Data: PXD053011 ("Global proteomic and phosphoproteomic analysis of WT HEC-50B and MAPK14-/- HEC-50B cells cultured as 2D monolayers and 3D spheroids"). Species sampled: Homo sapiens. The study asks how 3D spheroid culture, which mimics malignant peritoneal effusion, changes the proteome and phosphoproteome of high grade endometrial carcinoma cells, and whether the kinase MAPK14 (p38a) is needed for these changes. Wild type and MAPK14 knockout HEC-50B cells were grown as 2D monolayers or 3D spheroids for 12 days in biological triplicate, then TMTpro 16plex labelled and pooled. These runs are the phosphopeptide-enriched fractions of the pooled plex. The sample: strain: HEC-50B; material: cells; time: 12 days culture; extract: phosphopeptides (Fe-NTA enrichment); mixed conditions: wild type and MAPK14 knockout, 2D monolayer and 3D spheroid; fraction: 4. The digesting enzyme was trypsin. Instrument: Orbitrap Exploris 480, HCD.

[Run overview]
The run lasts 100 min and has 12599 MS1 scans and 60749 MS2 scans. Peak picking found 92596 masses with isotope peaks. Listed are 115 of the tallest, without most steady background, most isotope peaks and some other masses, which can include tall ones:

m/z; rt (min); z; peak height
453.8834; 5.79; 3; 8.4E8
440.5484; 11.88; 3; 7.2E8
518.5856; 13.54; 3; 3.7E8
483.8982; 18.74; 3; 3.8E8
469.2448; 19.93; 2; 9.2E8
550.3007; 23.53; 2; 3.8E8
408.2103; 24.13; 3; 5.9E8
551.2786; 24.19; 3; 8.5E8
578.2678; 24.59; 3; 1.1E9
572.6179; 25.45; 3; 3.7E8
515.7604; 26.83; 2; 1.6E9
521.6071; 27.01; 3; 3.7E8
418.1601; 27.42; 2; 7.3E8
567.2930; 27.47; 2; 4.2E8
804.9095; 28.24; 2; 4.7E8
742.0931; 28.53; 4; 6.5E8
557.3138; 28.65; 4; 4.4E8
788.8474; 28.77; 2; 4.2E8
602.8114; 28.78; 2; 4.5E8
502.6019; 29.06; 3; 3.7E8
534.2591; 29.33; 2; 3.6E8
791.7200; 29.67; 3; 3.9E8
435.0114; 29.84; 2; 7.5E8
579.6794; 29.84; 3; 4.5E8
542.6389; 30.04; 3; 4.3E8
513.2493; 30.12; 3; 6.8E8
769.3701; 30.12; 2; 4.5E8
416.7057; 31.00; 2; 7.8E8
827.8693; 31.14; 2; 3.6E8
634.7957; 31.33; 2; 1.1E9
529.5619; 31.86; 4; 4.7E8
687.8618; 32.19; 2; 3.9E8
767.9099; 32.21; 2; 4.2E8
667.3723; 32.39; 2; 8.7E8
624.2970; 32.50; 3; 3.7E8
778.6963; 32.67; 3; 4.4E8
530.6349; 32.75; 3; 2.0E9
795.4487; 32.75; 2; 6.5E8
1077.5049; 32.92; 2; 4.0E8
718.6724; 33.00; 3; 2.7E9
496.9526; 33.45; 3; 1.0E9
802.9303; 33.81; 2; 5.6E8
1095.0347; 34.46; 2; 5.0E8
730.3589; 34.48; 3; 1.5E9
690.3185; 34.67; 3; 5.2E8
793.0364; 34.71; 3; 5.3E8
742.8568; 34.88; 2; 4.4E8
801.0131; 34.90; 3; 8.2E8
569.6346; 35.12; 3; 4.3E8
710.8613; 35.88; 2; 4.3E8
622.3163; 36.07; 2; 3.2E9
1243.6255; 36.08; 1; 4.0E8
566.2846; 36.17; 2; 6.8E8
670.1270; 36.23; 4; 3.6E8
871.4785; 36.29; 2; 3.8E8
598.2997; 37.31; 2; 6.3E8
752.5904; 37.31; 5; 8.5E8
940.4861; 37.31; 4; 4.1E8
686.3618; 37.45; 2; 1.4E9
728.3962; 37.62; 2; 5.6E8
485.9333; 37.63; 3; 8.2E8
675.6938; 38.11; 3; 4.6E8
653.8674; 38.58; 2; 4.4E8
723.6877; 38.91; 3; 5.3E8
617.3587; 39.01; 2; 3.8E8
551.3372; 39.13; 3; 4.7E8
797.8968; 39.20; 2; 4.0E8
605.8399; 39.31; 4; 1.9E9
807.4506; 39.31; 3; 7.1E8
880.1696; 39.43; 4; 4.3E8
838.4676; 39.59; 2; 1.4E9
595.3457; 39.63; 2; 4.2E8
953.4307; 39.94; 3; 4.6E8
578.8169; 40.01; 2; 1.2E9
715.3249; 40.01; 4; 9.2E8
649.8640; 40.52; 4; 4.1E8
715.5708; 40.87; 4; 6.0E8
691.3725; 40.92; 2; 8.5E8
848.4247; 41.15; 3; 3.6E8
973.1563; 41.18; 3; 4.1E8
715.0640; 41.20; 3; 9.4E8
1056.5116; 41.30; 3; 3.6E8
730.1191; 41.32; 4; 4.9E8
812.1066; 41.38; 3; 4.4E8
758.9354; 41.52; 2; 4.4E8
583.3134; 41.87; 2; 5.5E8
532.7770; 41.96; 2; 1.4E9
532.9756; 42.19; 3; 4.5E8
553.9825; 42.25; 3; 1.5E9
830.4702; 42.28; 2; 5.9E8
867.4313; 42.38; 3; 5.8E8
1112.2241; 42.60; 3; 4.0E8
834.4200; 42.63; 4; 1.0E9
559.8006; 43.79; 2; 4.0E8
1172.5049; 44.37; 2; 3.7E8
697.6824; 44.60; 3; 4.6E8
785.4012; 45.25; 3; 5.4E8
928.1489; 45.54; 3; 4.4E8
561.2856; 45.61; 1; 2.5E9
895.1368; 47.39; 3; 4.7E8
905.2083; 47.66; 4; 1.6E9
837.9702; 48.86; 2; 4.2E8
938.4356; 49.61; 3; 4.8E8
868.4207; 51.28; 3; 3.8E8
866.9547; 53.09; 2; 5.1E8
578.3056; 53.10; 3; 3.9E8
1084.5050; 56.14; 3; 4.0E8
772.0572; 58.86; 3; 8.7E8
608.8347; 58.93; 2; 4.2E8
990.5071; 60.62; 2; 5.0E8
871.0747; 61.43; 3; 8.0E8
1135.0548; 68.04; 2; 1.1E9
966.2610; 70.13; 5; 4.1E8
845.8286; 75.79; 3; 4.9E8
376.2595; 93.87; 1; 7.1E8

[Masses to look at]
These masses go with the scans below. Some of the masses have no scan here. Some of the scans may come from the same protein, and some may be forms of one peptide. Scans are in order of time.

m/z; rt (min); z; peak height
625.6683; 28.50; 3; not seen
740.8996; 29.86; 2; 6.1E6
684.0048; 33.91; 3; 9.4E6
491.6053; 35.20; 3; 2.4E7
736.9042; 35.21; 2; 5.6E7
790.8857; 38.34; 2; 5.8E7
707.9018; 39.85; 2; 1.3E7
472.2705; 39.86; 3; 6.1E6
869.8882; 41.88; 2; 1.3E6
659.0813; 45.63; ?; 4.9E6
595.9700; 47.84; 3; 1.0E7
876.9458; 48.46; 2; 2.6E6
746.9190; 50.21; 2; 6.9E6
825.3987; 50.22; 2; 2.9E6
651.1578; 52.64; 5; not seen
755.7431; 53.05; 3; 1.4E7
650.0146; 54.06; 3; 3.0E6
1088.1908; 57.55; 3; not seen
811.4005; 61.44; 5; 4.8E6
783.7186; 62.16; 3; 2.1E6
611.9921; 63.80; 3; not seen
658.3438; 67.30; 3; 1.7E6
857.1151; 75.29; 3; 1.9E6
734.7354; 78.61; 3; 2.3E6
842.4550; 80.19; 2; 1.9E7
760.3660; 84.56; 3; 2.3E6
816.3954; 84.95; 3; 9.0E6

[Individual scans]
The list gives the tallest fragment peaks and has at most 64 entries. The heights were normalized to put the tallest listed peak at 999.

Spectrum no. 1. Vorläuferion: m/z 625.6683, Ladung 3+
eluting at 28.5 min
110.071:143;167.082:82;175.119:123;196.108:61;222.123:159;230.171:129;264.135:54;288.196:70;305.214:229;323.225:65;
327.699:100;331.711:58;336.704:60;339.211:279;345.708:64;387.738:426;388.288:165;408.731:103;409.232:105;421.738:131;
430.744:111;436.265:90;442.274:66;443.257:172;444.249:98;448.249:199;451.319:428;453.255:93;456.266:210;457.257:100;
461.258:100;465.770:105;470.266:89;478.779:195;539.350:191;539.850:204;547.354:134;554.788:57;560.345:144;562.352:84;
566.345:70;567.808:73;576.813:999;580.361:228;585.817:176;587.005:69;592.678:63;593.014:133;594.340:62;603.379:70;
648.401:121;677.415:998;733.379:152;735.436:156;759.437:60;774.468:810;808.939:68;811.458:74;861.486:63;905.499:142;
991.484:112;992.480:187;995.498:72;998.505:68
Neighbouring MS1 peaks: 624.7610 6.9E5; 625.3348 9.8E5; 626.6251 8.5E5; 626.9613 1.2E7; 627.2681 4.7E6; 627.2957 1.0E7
Peak annotations: 110.071 immonium H | 305.214 tag ion | 339.211 y3++ | 387.738 y4++ | 436.265 y5++ | 451.319 y1+ | 562.352 y2-H2O+ | 580.361 y2+ | 593.014 parent-H3PO4+++ | 603.379 b3+ | 677.415 y3+ | 774.468 y4+
Best match: [+304.2071]-QIGHPS[+79.9663]PPPEK[+304.2071] (tentative)
Source protein: Tumor necrosis factor ligand superfamily member 6 (FASLG, P48023), if the peptide is right

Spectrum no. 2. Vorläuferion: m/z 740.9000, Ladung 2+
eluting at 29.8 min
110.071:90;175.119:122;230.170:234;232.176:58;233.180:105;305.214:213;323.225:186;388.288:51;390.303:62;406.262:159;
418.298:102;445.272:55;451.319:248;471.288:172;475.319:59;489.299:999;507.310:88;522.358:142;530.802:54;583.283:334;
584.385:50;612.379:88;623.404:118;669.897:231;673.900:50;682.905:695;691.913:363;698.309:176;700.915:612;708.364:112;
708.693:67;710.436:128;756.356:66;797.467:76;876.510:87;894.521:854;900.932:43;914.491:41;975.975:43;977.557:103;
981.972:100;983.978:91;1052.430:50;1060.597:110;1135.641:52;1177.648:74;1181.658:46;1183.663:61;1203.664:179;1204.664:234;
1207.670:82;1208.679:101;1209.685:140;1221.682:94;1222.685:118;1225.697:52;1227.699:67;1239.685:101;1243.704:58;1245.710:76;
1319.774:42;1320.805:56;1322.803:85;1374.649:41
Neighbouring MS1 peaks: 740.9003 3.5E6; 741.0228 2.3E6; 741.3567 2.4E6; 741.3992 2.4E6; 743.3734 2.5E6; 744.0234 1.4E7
Peak annotations: 305.214 tag ion | 406.262 b1+ | 451.319 y1+ | 489.299 b2-H3PO4+ | 522.358 y2+ | 623.404 y3+ | 691.913 parent-H3PO4++ | 710.436 y4+ | 797.467 y5+ | 876.510 y6-H2O+ | 894.521 y6+ | 977.557 y7-H3PO4+
Best match: [+304.2071]-TT[+79.9663]PSSTAK[+304.2071] (confident)
Source protein: Bromodomain-containing protein 4 (BRD4, O60885)

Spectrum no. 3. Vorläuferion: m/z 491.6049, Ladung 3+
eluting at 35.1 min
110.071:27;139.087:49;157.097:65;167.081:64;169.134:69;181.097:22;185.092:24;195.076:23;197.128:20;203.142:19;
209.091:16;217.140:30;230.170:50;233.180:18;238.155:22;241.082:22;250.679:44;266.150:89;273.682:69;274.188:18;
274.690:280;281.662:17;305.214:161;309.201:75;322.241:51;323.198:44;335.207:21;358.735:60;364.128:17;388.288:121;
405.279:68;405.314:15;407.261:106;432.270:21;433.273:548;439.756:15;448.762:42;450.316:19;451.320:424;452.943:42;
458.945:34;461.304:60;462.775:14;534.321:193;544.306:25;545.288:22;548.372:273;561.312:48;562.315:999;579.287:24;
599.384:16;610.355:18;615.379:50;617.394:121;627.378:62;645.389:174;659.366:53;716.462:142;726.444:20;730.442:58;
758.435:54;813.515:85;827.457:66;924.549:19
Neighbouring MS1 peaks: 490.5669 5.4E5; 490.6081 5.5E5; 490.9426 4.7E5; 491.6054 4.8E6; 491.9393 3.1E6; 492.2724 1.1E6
Peak annotations: 169.134 internal-PV-CO | 197.128 internal-PV | 274.690 y2++ | 305.214 tag ion | 309.201 y3-H3PO4++ | 358.735 y4-H3PO4++ | 364.128 internal-PVS[+79.9663] | 405.279 a1+ | 407.261 y5-H3PO4++ | 433.273 b1+ | 451.320 y1+ | 458.945 parent-H3PO4+++ | 534.321 a2+ | 544.306 b2-H2O+ | 545.288 b2-NH3+ | 548.372 y2+ | 562.315 b2+ | 617.394 y3-H3PO4+ | 659.366 b3+ | 716.462 y4-H3PO4+ | 730.442 a4+ | 758.435 b4+ | 813.515 y5-H3PO4+ | 827.457 b5-H3PO4+
Best match: [+304.2071]-QEPVS[+79.9663]PK[+304.2071] (confident)
Source protein: Nuclear receptor coactivator 2 (NCOA2, Q15596)

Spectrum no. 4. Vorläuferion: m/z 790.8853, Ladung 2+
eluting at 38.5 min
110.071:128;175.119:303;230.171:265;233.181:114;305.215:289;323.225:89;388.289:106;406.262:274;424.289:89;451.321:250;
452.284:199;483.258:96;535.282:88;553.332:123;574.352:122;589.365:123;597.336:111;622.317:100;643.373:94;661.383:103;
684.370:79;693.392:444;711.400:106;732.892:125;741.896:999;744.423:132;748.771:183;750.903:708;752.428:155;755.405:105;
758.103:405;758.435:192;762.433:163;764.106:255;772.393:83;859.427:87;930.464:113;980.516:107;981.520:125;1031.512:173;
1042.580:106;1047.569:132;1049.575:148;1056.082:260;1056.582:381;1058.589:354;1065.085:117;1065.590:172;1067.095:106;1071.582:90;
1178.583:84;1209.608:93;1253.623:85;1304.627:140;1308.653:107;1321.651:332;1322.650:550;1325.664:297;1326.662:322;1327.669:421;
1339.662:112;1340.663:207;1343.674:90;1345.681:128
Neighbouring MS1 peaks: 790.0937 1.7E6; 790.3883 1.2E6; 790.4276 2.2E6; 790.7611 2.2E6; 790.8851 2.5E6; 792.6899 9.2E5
Peak annotations: 175.119 y1+ | 305.215 tag ion | 424.289 a1+ | 452.284 b1+ | 535.282 y5+ | 553.332 b2+ | 622.317 y6+ | 693.392 b4-H3PO4+ | 741.896 parent-H3PO4++ | 772.393 y8-H2O+ | 859.427 y9-H3PO4+ | 930.464 y10-H3PO4+ | 1031.512 y11-H3PO4+
Best match: [+304.2071]-FTAS[+79.9663]PASSTTAR (leaning); alternatively [+304.2071]-FTASPAS[+79.9663]STTAR (doubtful)
Source protein: PDZ and LIM domain protein 1 (PDLIM1, O00151)

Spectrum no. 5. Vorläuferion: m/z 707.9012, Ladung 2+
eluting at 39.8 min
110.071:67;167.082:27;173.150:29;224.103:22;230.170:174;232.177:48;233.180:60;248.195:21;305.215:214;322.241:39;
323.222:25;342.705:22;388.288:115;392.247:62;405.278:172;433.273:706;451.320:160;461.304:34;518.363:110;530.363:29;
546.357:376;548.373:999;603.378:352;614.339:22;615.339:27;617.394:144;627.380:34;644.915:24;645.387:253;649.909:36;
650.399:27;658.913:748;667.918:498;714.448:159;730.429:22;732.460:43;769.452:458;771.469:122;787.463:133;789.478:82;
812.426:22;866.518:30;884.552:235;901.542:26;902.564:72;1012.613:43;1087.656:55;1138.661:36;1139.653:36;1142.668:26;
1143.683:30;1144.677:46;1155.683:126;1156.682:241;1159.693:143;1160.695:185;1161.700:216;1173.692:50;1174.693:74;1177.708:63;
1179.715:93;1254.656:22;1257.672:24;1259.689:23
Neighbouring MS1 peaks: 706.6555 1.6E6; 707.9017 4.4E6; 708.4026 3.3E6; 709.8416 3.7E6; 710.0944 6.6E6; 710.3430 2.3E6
Peak annotations: 305.215 tag ion | 405.278 a1+ | 433.273 b1+ | 451.320 y1+ | 518.363 a2+ | 530.363 y2-H2O+ | 546.357 b2+ | 548.373 y2+ | 603.378 b3+ | 617.394 y3-H3PO4+ | 658.913 parent-H3PO4++ | 714.448 y4-H3PO4+ | 769.452 b5-H3PO4+ | 771.469 y5-H3PO4+ | 812.426 y4+ | 884.552 y6-H3PO4+
Best match: [+304.2071]-QLGPS[+79.9663]PK[+304.2071] (confident)
Source protein: Nuclear receptor coactivator 2 (NCOA2, Q15596)

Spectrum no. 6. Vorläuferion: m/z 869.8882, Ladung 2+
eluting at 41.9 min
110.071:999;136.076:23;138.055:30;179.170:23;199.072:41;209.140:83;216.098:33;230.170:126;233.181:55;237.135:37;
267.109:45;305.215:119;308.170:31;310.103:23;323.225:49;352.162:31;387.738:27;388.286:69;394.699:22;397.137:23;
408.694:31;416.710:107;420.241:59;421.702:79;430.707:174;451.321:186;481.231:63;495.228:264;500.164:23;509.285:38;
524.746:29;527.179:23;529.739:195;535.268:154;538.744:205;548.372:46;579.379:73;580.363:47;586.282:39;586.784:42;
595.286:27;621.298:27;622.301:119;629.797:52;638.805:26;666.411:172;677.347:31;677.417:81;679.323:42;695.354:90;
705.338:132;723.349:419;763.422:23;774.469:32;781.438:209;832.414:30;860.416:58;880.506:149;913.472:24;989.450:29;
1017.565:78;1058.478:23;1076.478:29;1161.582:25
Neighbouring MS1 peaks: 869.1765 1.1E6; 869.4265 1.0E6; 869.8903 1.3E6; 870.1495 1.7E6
Peak annotations: nothing assigned
Best match: not identified

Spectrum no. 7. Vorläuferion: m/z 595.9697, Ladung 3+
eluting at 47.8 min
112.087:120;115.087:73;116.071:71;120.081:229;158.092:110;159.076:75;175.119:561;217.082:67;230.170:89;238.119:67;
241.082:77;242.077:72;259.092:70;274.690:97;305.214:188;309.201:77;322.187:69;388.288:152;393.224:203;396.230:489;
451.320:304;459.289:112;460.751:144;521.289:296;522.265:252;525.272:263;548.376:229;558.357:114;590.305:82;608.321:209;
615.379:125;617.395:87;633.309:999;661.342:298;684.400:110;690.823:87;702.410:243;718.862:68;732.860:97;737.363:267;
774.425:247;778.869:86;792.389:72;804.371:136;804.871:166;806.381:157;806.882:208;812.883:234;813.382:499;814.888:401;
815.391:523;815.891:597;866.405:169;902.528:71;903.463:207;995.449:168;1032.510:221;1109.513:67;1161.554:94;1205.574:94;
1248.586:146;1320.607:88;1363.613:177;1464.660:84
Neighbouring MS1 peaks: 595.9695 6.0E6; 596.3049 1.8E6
Peak annotations: 112.087 immonium R-NH3 | 120.081 immonium F | 158.092 y1-NH3+ | 175.119 y1+ | 217.082 internal-SE | 241.082 internal-EE-H2O | 259.092 internal-EE | 305.214 tag ion | 322.187 y2+ | 393.224 y3+ | 396.230 y6++ | 460.751 y7++ | 521.289 b2+ | 522.265 y4+ | 525.272 y8++ | 608.321 b3+ | 633.309 y10++ | 661.342 y5-NH3+ | 690.823 y11++ | 732.860 b10++ | 737.363 b4+ | 774.425 y6-NH3+ | 866.405 b5+ | 903.463 y7-NH3+ | 995.449 b6+ | 1032.510 y8-NH3+ | 1161.554 y9-NH3+ | 1248.586 y10-NH3+ | 1363.613 y11-NH3+
Best match: [+304.2071]-TDSEEEIREAFR (confident)
Source protein: Calmodulin-1 (CALM1, P0DP23)

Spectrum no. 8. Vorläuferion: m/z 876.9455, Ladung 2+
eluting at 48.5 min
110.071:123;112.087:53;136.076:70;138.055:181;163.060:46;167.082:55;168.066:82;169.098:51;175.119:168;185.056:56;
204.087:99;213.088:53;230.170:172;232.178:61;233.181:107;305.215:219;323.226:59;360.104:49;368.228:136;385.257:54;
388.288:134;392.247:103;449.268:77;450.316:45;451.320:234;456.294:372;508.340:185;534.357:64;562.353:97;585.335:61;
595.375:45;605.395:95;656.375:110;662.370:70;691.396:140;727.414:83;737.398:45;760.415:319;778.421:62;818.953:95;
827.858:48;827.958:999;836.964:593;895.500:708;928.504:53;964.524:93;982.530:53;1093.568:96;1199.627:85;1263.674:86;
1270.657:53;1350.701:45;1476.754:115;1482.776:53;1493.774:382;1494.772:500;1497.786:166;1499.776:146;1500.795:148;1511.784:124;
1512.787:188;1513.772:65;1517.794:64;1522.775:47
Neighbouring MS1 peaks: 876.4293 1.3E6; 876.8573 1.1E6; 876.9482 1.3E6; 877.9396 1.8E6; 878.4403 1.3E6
Peak annotations: 112.087 immonium R-NH3 | 169.098 internal-PA | 175.119 y1+ | 305.215 tag ion | 368.228 y3-NH3+ | 385.257 y3+ | 392.247 b1+ | 449.268 b2+ | 456.294 y4+ | 534.357 a3+ | 562.353 b3+ | 585.335 y5+ | 656.375 y6+ | 691.396 b4+ | 727.414 y7+ | 760.415 b5-H3PO4+ | 827.958 parent-H3PO4++ | 895.500 y9+ | 928.504 b7-H3PO4+ | 964.524 y10-H3PO4+ | 1093.568 y11-H3PO4+ | 1199.627 b10-H3PO4+ | 1263.674 y13-H3PO4+ | 1270.657 b11-H3PO4+
Best match: [+304.2071]-SGLES[+79.9663]PAAAEAPLR (confident)
Source protein: Ubiquitin carboxyl-terminal hydrolase MINDY-2 (MINDY2, Q8NBR6)

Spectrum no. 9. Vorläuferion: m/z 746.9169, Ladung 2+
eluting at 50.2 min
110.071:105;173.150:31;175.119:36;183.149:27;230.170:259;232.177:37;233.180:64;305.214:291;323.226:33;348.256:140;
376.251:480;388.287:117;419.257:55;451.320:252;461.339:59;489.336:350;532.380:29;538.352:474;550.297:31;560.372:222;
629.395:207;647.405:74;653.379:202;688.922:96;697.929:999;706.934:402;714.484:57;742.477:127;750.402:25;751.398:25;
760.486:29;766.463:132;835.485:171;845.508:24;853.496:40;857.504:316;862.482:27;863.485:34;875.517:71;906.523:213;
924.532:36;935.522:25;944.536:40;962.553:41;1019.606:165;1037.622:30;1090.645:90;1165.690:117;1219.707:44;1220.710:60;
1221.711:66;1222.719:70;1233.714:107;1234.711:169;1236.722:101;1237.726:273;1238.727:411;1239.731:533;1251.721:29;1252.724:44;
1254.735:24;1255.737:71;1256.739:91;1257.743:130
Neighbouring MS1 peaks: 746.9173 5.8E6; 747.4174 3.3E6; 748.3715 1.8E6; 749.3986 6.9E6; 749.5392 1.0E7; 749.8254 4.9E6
Peak annotations: 305.214 tag ion | 348.256 a1+ | 376.251 b1+ | 451.320 y1+ | 461.339 a2+ | 489.336 b2+ | 532.380 a3+ | 538.352 y2+ | 560.372 b3+ | 629.395 b4-H3PO4+ | 653.379 y3+ | 697.929 parent-H3PO4++ | 742.477 b5-H3PO4+ | 766.463 y4+ | 835.485 y5-H3PO4+ | 857.504 b6-H3PO4+ | 906.523 y6-H3PO4+ | 944.536 b7-H3PO4+ | 1019.606 y7-H3PO4+
Best match: [+304.2071]-ALAS[+79.9663]IDSK[+304.2071] (confident)
Source protein: Vinculin (VCL, P18206)

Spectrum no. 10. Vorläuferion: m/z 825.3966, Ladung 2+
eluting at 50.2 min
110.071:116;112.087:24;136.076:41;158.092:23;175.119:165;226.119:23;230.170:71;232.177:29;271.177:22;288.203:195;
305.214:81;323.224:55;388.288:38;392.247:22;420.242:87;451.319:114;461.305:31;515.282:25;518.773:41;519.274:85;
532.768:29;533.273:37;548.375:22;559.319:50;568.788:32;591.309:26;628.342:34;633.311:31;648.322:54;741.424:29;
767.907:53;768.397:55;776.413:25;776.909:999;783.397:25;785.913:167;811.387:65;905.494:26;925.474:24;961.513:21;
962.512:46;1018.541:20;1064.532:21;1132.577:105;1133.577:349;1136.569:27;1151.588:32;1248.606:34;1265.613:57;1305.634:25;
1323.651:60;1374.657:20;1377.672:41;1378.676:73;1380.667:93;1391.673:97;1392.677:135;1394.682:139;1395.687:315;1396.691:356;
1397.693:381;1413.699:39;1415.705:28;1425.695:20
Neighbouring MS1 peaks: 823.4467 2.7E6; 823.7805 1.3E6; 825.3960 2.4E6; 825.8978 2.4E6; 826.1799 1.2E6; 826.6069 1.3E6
Peak annotations: 112.087 immonium R-NH3 | 136.076 immonium Y | 158.092 y1-NH3+ | 175.119 y1+ | 271.177 y2-NH3+ | 288.203 y2+ | 305.214 tag ion | 392.247 a1+ | 420.242 b1+ | 559.319 y5+ | 591.309 b3+ | 628.342 y6-H3PO4+ | 648.322 b4+ | 741.424 y7-H3PO4+ | 776.413 parent-H3PO4++ | 783.397 a5+ | 811.387 b5+ | 961.513 y9-H3PO4+ | 1064.532 b8-H3PO4+ | 1132.577 y11-H3PO4+
Best match: [+304.2071]-DGNGYIS[+79.9663]AAELR (confident)
Source protein: Calmodulin-1 (CALM1, P0DP23)

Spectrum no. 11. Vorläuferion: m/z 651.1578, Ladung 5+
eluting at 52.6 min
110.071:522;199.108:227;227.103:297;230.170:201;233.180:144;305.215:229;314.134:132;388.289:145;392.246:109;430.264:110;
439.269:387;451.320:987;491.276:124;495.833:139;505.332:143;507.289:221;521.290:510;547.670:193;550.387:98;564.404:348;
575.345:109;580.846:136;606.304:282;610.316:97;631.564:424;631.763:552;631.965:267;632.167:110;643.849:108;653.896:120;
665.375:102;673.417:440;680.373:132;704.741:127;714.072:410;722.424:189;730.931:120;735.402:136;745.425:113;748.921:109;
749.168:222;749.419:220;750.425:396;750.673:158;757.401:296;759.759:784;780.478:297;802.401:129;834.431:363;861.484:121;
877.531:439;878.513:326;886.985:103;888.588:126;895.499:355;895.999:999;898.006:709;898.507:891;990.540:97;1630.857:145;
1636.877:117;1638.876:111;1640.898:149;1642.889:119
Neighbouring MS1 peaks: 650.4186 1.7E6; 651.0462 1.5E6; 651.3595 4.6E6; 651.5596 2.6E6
Peak annotations: 110.071 immonium H | 305.215 tag ion | 314.134 internal-PES | 392.246 b1+ | 430.264 y5-H2O++ | 439.269 y5++ | 451.320 y1+ | 521.290 b2+ | 547.670 y9+++ | 564.404 y2+ | 631.564 parent-H3PO4^5 | 631.763 parent-H3PO4^5 13C | 631.965 parent-H3PO4^5 13C2 | 632.167 parent-H3PO4^5 13C3 | 680.373 internal-PSLRPE | 757.401 b11-H3PO4++ | 780.478 y4+ | 834.431 b5-H3PO4+ | 877.531 y5+
Best match: [+304.2071]-SEPFS[+79.9663]PSLRPEPPK[+304.2071]HPESIK[+304.2071] (fairly confident)
Source protein: Bromodomain-containing protein 4 (BRD4, O60885)

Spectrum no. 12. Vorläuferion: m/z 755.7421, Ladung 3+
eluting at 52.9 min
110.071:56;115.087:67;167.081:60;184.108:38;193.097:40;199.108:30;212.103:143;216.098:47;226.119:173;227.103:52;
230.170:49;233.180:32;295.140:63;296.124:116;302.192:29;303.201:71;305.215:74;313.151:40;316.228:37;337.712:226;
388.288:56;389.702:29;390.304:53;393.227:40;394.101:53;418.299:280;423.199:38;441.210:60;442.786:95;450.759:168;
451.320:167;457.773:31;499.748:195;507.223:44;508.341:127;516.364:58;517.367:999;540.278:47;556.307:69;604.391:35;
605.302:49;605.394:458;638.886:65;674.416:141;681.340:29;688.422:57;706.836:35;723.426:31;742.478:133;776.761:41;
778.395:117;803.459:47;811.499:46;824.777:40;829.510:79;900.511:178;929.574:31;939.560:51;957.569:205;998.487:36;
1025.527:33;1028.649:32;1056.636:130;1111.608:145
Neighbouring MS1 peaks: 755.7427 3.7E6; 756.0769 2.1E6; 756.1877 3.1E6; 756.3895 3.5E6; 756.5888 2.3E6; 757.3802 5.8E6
Peak annotations: 184.108 internal-PN-CO | 199.108 internal-PE-CO | 212.103 internal-PN | 216.098 internal-QS | 226.119 internal-PQ | 227.103 internal-PE | 295.140 internal-PQS-H2O | 303.201 y3++ | 305.215 tag ion | 313.151 internal-PQS | 337.712 y4-H3PO4++ | 390.304 a1+ | 394.101 internal-PES[+79.9663] | 418.299 b1+ | 441.210 internal-PQSQ | 450.759 y6-H3PO4++ | 451.320 y1+ | 499.748 y6++ | 508.341 y2+ | 517.367 b2+ | 540.278 internal-PQSQV | 556.307 y8-H3PO4++ | 605.394 y3+ | 674.416 y4-H3PO4+ | 742.478 b4+ | 803.459 y5-H3PO4+ | 811.499 b5-H2O+ | 829.510 b5+ | 900.511 y6-H3PO4+ | 929.574 a6+ | 939.560 b6-H2O+ | 957.569 b6+ | 998.487 y6+ | 1028.649 a7+ | 1056.636 b7+ | 1111.608 y8-H3PO4+
Best match: [+304.2071]-IVPQSQVPNPES[+79.9663]PGK[+304.2071] (confident)
Source protein: YEATS domain-containing protein 2 (YEATS2, Q9ULM3)

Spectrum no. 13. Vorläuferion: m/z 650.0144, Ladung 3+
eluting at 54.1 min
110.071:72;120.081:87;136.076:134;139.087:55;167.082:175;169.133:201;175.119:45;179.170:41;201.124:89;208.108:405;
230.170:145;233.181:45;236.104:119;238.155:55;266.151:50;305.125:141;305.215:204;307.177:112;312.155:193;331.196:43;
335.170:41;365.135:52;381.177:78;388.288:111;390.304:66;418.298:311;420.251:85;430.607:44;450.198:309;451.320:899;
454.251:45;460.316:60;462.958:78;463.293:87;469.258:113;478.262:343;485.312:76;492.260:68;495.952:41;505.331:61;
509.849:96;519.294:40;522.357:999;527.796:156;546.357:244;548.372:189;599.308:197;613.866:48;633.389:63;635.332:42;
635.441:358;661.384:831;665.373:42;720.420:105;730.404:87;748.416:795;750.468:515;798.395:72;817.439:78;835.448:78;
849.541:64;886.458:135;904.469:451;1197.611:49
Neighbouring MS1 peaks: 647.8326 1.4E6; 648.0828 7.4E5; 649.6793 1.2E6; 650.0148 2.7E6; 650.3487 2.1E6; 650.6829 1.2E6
Peak annotations: 305.215 tag ion | 312.155 internal-PVD | 390.304 a1+ | 418.298 b1+ | 451.320 y1+ | 505.331 y2-NH3+ | 522.357 y2+ | 546.357 b2+ | 633.389 a3+ | 635.441 y3+ | 661.384 b3+ | 720.420 a4+ | 730.404 b4-H2O+ | 748.416 b4+ | 750.468 y4+ | 817.439 b5-H2O+ | 835.448 b5+ | 849.541 y5+ | 904.469 b6-H3PO4+
Best match: [+304.2071]-LQDSSS[+79.9663]PVDLAK[+304.2071] (confident)
Source protein: Nuclear receptor coactivator 2 (NCOA2, Q15596)

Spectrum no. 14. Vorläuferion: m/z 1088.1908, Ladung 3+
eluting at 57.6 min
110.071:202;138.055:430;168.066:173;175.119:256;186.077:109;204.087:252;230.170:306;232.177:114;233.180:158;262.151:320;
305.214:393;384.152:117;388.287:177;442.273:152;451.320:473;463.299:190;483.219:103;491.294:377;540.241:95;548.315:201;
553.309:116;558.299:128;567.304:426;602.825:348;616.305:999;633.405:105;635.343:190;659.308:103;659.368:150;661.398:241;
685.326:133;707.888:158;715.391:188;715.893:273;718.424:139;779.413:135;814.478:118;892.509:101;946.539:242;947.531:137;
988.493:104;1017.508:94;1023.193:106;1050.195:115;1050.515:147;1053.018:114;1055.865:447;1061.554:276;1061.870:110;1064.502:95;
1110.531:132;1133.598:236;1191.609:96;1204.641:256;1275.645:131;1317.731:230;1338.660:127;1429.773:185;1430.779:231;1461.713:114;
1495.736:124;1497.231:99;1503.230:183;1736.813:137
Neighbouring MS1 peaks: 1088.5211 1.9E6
Peak annotations: 175.119 y1+ | 262.151 y2+ | 305.214 tag ion | 463.299 a1+ | 491.294 b1+ | 548.315 b2+ | 616.305 y5+ | 633.405 a3+ | 661.398 b3+ | 685.326 y6-H3PO4+ | 715.391 y10-H3PO4++ | 715.893 y10-H3PO4++ 13C | 718.424 b4+ | 946.539 b6+ | 1061.554 b7+ | 1429.773 y10-H3PO4+ | 1430.779 y10-H3PO4+ 13C | 1495.736 b23-H3PO4++
Best match: [+304.2071]-WGLGLDDEGSSQGEPQSK[+304.2071]S[+79.9663]PQESR (fairly confident)
Source protein: CREB-binding protein (CREBBP, Q92793)

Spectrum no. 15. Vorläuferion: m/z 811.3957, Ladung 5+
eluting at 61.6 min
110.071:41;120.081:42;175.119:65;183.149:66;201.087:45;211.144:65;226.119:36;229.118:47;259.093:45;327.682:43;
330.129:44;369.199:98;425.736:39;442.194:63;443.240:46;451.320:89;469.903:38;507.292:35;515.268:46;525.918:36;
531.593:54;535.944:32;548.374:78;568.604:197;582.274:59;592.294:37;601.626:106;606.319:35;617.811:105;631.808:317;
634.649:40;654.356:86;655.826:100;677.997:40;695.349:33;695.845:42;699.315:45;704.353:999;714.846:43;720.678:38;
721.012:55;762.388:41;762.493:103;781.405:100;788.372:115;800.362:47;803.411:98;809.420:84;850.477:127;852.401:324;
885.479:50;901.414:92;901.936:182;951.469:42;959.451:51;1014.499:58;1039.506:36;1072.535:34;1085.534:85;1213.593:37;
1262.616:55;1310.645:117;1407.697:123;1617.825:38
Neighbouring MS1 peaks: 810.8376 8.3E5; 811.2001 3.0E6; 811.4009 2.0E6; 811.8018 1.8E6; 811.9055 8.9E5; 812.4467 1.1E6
Peak annotations: nothing assigned
Best match: no reliable match

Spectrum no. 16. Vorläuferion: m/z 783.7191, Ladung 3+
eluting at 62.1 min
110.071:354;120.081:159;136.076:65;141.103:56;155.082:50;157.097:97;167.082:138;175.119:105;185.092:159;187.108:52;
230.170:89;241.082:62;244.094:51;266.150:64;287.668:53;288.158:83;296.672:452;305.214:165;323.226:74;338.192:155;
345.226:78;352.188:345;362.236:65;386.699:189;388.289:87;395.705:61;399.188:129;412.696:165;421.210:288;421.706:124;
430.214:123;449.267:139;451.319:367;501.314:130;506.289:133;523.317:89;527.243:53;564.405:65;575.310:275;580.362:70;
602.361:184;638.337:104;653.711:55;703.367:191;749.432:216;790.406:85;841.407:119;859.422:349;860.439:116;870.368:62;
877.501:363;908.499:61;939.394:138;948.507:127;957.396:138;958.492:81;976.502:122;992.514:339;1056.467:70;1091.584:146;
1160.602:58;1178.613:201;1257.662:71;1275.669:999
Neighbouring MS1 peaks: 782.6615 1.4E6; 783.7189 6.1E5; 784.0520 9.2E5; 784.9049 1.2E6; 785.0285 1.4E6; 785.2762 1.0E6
Peak annotations: 120.081 immonium F | 157.097 internal-GV | 167.082 internal-PS-H2O | 175.119 y1+ | 185.092 internal-PS | 187.108 internal-SV | 244.094 internal-DQ | 305.214 tag ion | 345.226 y3+ | 362.236 b1+ | 399.188 internal-PSVD | 449.267 b2+ | 501.314 y5+ | 506.289 b3+ | 527.243 internal-PSVDQ | 575.310 b4-H3PO4+ | 602.361 y6+ | 638.337 y12++ | 703.367 b5-H3PO4+ | 749.432 y7+ | 790.406 b6-H3PO4+ | 870.368 b6-H2O+ | 957.396 b7-H2O+ | 976.502 b8-H3PO4+ | 992.514 y9+ | 1056.467 b8-H2O+ | 1091.584 y10+ | 1178.613 y11+ | 1257.662 y12-H2O+ | 1275.669 y12+
Best match: [+304.2071]-GSGS[+79.9663]QSSVPSVDQFTGVGIR (confident)
Source protein: Structural maintenance of chromosomes protein 3 (SMC3, Q9UQE7)

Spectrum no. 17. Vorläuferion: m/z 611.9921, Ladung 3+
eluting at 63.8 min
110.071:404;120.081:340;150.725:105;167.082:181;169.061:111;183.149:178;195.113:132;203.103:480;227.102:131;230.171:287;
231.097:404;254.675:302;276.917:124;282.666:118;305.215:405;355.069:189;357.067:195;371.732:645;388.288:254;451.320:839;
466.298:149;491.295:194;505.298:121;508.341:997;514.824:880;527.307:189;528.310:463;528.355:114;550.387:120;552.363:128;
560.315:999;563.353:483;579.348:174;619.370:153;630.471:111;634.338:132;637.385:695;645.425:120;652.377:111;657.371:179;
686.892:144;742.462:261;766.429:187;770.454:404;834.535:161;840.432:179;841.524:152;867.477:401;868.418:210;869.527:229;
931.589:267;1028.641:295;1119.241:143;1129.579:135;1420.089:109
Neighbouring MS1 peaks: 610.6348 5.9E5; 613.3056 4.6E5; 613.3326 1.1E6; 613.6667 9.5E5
Peak annotations: 254.675 y2++ | 305.215 tag ion | 451.320 y1+ | 491.295 b1+ | 508.341 y2+ | 560.315 b2-H3PO4+ | 619.370 y3-H2O+ | 637.385 y3+ | 657.371 b3-H3PO4+ | 766.429 y4+ | 770.454 b4-H3PO4+ | 867.477 y5+ | 869.527 b5-H3PO4+
Best match: [+304.2071]-WS[+79.9663]PLVTEEGK[+304.2071] (confident)
Source protein: PDZ and LIM domain protein 1 (PDLIM1, O00151)

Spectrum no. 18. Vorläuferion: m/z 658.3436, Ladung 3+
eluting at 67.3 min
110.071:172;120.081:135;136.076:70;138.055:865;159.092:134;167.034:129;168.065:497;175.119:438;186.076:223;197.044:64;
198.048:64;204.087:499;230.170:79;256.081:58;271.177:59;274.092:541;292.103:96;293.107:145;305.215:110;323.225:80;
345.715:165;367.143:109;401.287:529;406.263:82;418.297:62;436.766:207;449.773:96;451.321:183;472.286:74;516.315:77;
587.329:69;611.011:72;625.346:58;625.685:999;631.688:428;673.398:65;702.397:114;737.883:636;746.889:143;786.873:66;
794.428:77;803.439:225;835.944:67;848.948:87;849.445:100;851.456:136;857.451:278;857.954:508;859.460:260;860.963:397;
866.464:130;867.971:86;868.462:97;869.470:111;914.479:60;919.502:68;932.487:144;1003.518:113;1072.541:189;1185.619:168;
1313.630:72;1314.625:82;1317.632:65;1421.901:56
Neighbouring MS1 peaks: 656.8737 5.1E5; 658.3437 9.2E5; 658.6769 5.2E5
Peak annotations: 159.092 immonium W | 175.119 y1+ | 271.177 y2-NH3+ | 305.215 tag ion | 345.715 b3++ | 401.287 y3+ | 406.263 b1+ | 436.766 b5-H3PO4++ | 472.286 b6-H3PO4++ | 516.315 y4+ | 587.329 b8-H3PO4++ | 625.685 parent-H3PO4+++ | 673.398 b3-NH3+ | 702.397 y5+ | 737.883 b10-H3PO4++ | 786.873 b10++ | 794.428 b11-H3PO4++ | 803.439 y6+ | 914.479 y7-H2O+ | 932.487 y7+ | 1003.518 y8+ | 1072.541 y9-H3PO4+ | 1185.619 y10-H3PO4+
Best match: [+304.2071]-TQRLS[+79.9663]AETWDLLR (confident)
Source protein: G-protein-signaling modulator 1 (GPSM1, Q86YR5)

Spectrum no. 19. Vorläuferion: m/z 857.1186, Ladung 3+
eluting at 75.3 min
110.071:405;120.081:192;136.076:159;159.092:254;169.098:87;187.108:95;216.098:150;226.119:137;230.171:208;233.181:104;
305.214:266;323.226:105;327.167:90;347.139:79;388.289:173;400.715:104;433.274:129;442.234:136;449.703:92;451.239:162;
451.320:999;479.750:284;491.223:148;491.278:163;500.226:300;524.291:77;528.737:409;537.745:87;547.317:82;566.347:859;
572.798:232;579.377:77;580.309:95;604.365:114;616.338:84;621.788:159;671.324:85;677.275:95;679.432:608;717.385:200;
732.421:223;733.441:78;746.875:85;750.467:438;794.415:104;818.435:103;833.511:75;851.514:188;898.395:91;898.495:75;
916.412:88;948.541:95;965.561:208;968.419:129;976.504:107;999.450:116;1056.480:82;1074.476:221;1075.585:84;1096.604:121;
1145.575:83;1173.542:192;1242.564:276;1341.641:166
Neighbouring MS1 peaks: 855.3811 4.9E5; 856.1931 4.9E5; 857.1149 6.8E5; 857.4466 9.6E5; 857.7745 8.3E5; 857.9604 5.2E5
Peak annotations: 169.098 internal-VS-H2O | 187.108 internal-VS | 216.098 internal-NT | 305.214 tag ion | 347.139 internal-MNT | 433.274 b1+ | 451.320 y1+ | 547.317 b2+ | 566.347 y2+ | 616.338 b3-H3PO4+ | 679.432 y3+ | 717.385 b4-H3PO4+ | 733.441 y4-NH3+ | 750.467 y4+ | 818.435 b5-H3PO4+ | 833.511 y5-H2O+ | 851.514 y5+ | 898.395 b5-H2O+ | 916.412 b5+ | 948.541 y6-NH3+ | 965.561 y6+ | 976.504 b7-H3PO4+ | 999.450 b6-H2O+ | 1074.476 b7+ | 1096.604 y7+ | 1173.542 b8+ | 1242.564 b9-H2O+ | 1341.641 b10-H2O+
Best match: [+304.2071]-QNS[+79.9663]TTTGVSVIMNTALDK[+304.2071] via the M+1 peak (fairly confident); alternatively [+304.2071]-QNST[+79.9663]TTGVSVIMNTALDK[+304.2071] via the M+1 peak (doubtful)
Source protein: Serine/threonine-protein kinase DCLK2 (DCLK2, Q8N568)

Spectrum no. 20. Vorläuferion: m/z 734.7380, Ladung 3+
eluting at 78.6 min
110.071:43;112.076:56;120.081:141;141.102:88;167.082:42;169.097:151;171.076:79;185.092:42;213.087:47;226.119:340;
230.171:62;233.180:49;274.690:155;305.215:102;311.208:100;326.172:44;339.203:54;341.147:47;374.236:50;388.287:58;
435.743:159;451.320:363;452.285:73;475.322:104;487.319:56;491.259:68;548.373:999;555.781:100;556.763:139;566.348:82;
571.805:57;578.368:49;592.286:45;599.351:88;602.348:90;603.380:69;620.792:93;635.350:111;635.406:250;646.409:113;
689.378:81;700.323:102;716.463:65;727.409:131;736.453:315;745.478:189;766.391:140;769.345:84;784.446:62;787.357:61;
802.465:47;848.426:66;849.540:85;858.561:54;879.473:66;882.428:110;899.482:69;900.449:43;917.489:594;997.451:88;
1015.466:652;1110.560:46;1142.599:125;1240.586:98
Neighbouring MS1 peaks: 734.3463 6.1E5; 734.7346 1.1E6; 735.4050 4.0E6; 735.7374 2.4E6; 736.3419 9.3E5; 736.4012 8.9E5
Peak annotations: 141.102 internal-PA-CO | 167.082 internal-SP-H2O | 169.097 internal-PA | 185.092 internal-SP | 213.087 internal-DP | 226.119 internal-PAG | 274.690 y2++ | 305.215 tag ion | 326.172 internal-LDP | 339.203 internal-PAGL | 341.147 internal-DPAG | 451.320 y1+ | 452.285 internal-PAGLL | 487.319 b2-H3PO4+ | 548.373 y2+ | 602.348 b3-H3PO4+ | 635.406 y3+ | 689.378 b4-H3PO4+ | 700.323 b3+ | 736.453 y4+ | 769.345 b4-H2O+ | 787.357 b4+ | 802.465 b5-H3PO4+ | 849.540 y5+ | 882.428 b5-H2O+ | 900.449 b5+ | 917.489 b6-H3PO4+ | 997.451 b6-H2O+ | 1015.466 b6+ | 1142.599 b9-H3PO4+ | 1240.586 b9+
Best match: [+304.2071]-S[+79.9663]LDSLDPAGLLTSPK[+304.2071] (confident)
Source protein: Disks large-associated protein 1 (DLGAP1, O14490)

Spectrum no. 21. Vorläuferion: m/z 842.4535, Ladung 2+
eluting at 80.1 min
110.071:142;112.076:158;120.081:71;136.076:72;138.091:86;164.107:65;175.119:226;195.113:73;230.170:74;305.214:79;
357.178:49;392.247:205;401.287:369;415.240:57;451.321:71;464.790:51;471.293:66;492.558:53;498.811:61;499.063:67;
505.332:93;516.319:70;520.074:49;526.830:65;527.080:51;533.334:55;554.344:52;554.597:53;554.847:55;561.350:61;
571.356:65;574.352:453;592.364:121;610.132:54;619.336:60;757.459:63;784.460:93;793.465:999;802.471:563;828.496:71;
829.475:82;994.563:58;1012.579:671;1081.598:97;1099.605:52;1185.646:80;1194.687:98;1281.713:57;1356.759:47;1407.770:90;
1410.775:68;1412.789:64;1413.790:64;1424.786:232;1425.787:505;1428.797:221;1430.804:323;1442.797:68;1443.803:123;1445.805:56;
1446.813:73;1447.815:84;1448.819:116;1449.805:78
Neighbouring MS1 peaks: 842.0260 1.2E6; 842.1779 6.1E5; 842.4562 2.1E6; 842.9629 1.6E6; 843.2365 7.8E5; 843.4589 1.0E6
Peak annotations: 175.119 y1+ | 305.214 tag ion | 357.178 internal-LQD | 392.247 b1+ | 401.287 y3+ | 505.332 b2+ | 516.319 y4+ | 574.352 b3-H3PO4+ | 757.459 y6+ | 793.465 parent-H3PO4++ | 828.496 y7+ | 829.475 b6-H3PO4+ | 994.563 y9-H2O+ | 1012.579 y9+ | 1081.598 y10-H3PO4+ | 1185.646 b9-H3PO4+ | 1194.687 y11-H3PO4+
Best match: [+304.2071]-SIS[+79.9663]PSALQDLLR (fairly confident); alternatively [+304.2071]-SISPS[+79.9663]ALQDLLR (doubtful)
Source protein: CREB-binding protein (CREBBP, Q92793)

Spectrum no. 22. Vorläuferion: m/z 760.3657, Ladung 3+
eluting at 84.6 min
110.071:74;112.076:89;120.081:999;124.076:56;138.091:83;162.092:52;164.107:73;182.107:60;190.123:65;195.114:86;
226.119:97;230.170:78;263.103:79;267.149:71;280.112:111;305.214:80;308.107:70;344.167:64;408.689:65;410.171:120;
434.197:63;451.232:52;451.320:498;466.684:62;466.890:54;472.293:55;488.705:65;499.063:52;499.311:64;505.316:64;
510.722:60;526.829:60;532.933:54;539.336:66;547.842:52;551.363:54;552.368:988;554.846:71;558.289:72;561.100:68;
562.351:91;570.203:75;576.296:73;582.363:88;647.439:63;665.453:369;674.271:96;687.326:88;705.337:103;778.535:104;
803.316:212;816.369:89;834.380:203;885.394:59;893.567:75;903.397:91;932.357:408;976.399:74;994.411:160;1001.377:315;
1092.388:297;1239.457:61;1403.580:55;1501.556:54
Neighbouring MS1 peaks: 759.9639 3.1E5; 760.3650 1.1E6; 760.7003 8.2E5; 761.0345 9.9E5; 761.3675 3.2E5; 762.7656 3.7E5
Peak annotations: 120.081 immonium F | 263.103 internal-FD | 280.112 internal-C[+57.0215]F-CO | 305.214 tag ion | 308.107 internal-C[+57.0215]F | 410.171 internal-FFD | 451.320 y1+ | 552.368 y2+ | 570.203 internal-C[+57.0215]FFD | 576.296 b3-H3PO4+ | 647.439 y3-H2O+ | 665.453 y3+ | 674.271 b3+ | 705.337 b4-H3PO4+ | 778.535 y4+ | 803.316 b4+ | 834.380 b5-H3PO4+ | 893.567 y5+ | 932.357 b5+ | 994.411 b6-H3PO4+ | 1092.388 b6+ | 1239.457 b7+ | 1403.580 b9-H3PO4+ | 1501.556 b9+
Best match: [+304.2071]-SS[+79.9663]DEEC[+57.0215]FFDLLTK[+304.2071] (tentative); alternatively [+304.2071]-S[+79.9663]SDEEC[+57.0215]FFDLLTK[+304.2071] (doubtful)
Source protein: G-protein-signaling modulator 1 (GPSM1, Q86YR5)

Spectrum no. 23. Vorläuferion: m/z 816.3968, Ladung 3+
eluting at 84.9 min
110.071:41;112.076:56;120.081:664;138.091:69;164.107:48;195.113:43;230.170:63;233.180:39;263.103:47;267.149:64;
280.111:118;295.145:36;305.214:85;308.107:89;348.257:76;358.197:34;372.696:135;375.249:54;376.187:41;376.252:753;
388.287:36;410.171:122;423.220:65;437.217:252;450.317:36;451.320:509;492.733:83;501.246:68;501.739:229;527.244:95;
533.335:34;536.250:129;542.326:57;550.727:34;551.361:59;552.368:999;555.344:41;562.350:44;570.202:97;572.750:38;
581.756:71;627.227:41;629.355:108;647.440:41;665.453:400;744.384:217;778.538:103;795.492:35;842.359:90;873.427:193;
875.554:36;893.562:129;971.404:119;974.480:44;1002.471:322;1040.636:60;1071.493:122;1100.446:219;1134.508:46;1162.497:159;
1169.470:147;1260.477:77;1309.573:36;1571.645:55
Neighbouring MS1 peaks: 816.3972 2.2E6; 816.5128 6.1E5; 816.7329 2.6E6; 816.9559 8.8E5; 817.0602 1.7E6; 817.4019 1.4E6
Peak annotations: 120.081 immonium F | 263.103 internal-FD | 267.149 internal-FF-CO | 280.111 internal-C[+57.0215]F-CO | 295.145 internal-FF | 305.214 tag ion | 308.107 internal-C[+57.0215]F | 348.257 a1+ | 376.187 internal-FDL | 376.252 b1+ | 410.171 internal-FFD | 451.320 y1+ | 542.326 b3-H3PO4+ | 552.368 y2+ | 570.202 internal-C[+57.0215]FFD | 629.355 b4-H3PO4+ | 647.440 y3-H2O+ | 665.453 y3+ | 744.384 b5-H3PO4+ | 778.538 y4+ | 842.359 b5+ | 873.427 b6-H3PO4+ | 875.554 y5-H2O+ | 893.562 y5+ | 971.404 b6+ | 1002.471 b7-H3PO4+ | 1040.636 y6+ | 1100.446 b7+ | 1162.497 b8-H3PO4+ | 1260.477 b8+ | 1309.573 b9-H3PO4+
Best match: [+304.2071]-APS[+79.9663]SDEEC[+57.0215]FFDLLTK[+304.2071] (leaning); alternatively [+304.2071]-APSS[+79.9663]DEEC[+57.0215]FFDLLTK[+304.2071] (doubtful)
Source protein: G-protein-signaling modulator 1 (GPSM1, Q86YR5)

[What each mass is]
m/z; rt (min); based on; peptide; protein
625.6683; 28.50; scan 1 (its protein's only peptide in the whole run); [+304.2071]-QIGHPS[+79.9663]PPPEK[+304.2071] (only a guess); FASLG, if the peptide is right (rests on one peptide)
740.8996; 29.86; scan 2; [+304.2071]-TT[+79.9663]PSSTAK[+304.2071]; BRD4
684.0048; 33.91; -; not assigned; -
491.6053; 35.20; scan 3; [+304.2071]-QEPVS[+79.9663]PK[+304.2071]; NCOA2
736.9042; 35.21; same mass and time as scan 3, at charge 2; [+304.2071]-QEPVS[+79.9663]PK[+304.2071]; NCOA2
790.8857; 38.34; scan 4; [+304.2071]-FTAS[+79.9663]PASSTTAR (site uncertain); PDLIM1
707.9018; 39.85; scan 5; [+304.2071]-QLGPS[+79.9663]PK[+304.2071]; NCOA2
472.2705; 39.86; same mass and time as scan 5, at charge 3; [+304.2071]-QLGPS[+79.9663]PK[+304.2071]; NCOA2
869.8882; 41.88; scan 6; not assigned; -
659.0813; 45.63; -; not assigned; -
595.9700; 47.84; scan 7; [+304.2071]-TDSEEEIREAFR; CALM1
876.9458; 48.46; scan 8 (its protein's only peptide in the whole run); [+304.2071]-SGLES[+79.9663]PAAAEAPLR; MINDY2 (rests on one peptide)
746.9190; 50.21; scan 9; [+304.2071]-ALAS[+79.9663]IDSK[+304.2071]; VCL
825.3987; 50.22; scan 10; [+304.2071]-DGNGYIS[+79.9663]AAELR; CALM1
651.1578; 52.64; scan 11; [+304.2071]-SEPFS[+79.9663]PSLRPEPPK[+304.2071]HPESIK[+304.2071]; BRD4
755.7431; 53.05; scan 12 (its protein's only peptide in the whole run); [+304.2071]-IVPQSQVPNPES[+79.9663]PGK[+304.2071]; YEATS2 (rests on one peptide)
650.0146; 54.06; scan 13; [+304.2071]-LQDSSS[+79.9663]PVDLAK[+304.2071]; NCOA2
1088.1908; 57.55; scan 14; [+304.2071]-WGLGLDDEGSSQGEPQSK[+304.2071]S[+79.9663]PQESR; CREBBP
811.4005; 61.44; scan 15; not assigned; -
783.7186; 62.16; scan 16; [+304.2071]-GSGS[+79.9663]QSSVPSVDQFTGVGIR; SMC3
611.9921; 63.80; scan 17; [+304.2071]-WS[+79.9663]PLVTEEGK[+304.2071]; PDLIM1
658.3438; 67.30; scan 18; [+304.2071]-TQRLS[+79.9663]AETWDLLR; GPSM1
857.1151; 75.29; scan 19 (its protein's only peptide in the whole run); [+304.2071]-QNS[+79.9663]TTTGVSVIMNTALDK[+304.2071] via the M+1 peak (site uncertain); DCLK2 (rests on one peptide)
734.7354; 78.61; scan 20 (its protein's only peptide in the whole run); [+304.2071]-S[+79.9663]LDSLDPAGLLTSPK[+304.2071]; DLGAP1 (rests on one peptide)
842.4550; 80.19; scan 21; [+304.2071]-SIS[+79.9663]PSALQDLLR (site uncertain); CREBBP
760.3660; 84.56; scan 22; [+304.2071]-SS[+79.9663]DEEC[+57.0215]FFDLLTK[+304.2071] (site uncertain); GPSM1
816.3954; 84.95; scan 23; [+304.2071]-APS[+79.9663]SDEEC[+57.0215]FFDLLTK[+304.2071] (site uncertain); GPSM1

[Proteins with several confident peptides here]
- Scans 2 and 11: 2 peptides of Bromodomain-containing protein 4 (BRD4, O60885). These scans cover residues 1122-1141 and 1211-1218 of its 1362 residues.
- Scans 3, 5 and 13: 3 peptides of Nuclear receptor coactivator 2 (NCOA2, Q15596). These scans cover residues 25-31, 694-705 and 732-738 of its 1464 residues.
- Scans 4 and 17: 2 peptides of PDZ and LIM domain protein 1 (PDLIM1, O00151). These scans cover residues 89-98 and 127-138 of its 329 residues.
- Scans 7 and 10: 2 peptides of Calmodulin-1 (CALM1, P0DP23). These scans cover residues 80-91 and 96-107 of its 149 residues.
- Scans 14 and 21: 2 peptides of CREB-binding protein (CREBBP, Q92793). These scans cover residues 1745-1768 and 2061-2072 of its 2442 residues.
- Scans 18, 22 and 23: 3 peptides of G-protein-signaling modulator 1 (GPSM1, Q86YR5). These scans cover residues 409-421 and 490-504 of its 675 residues.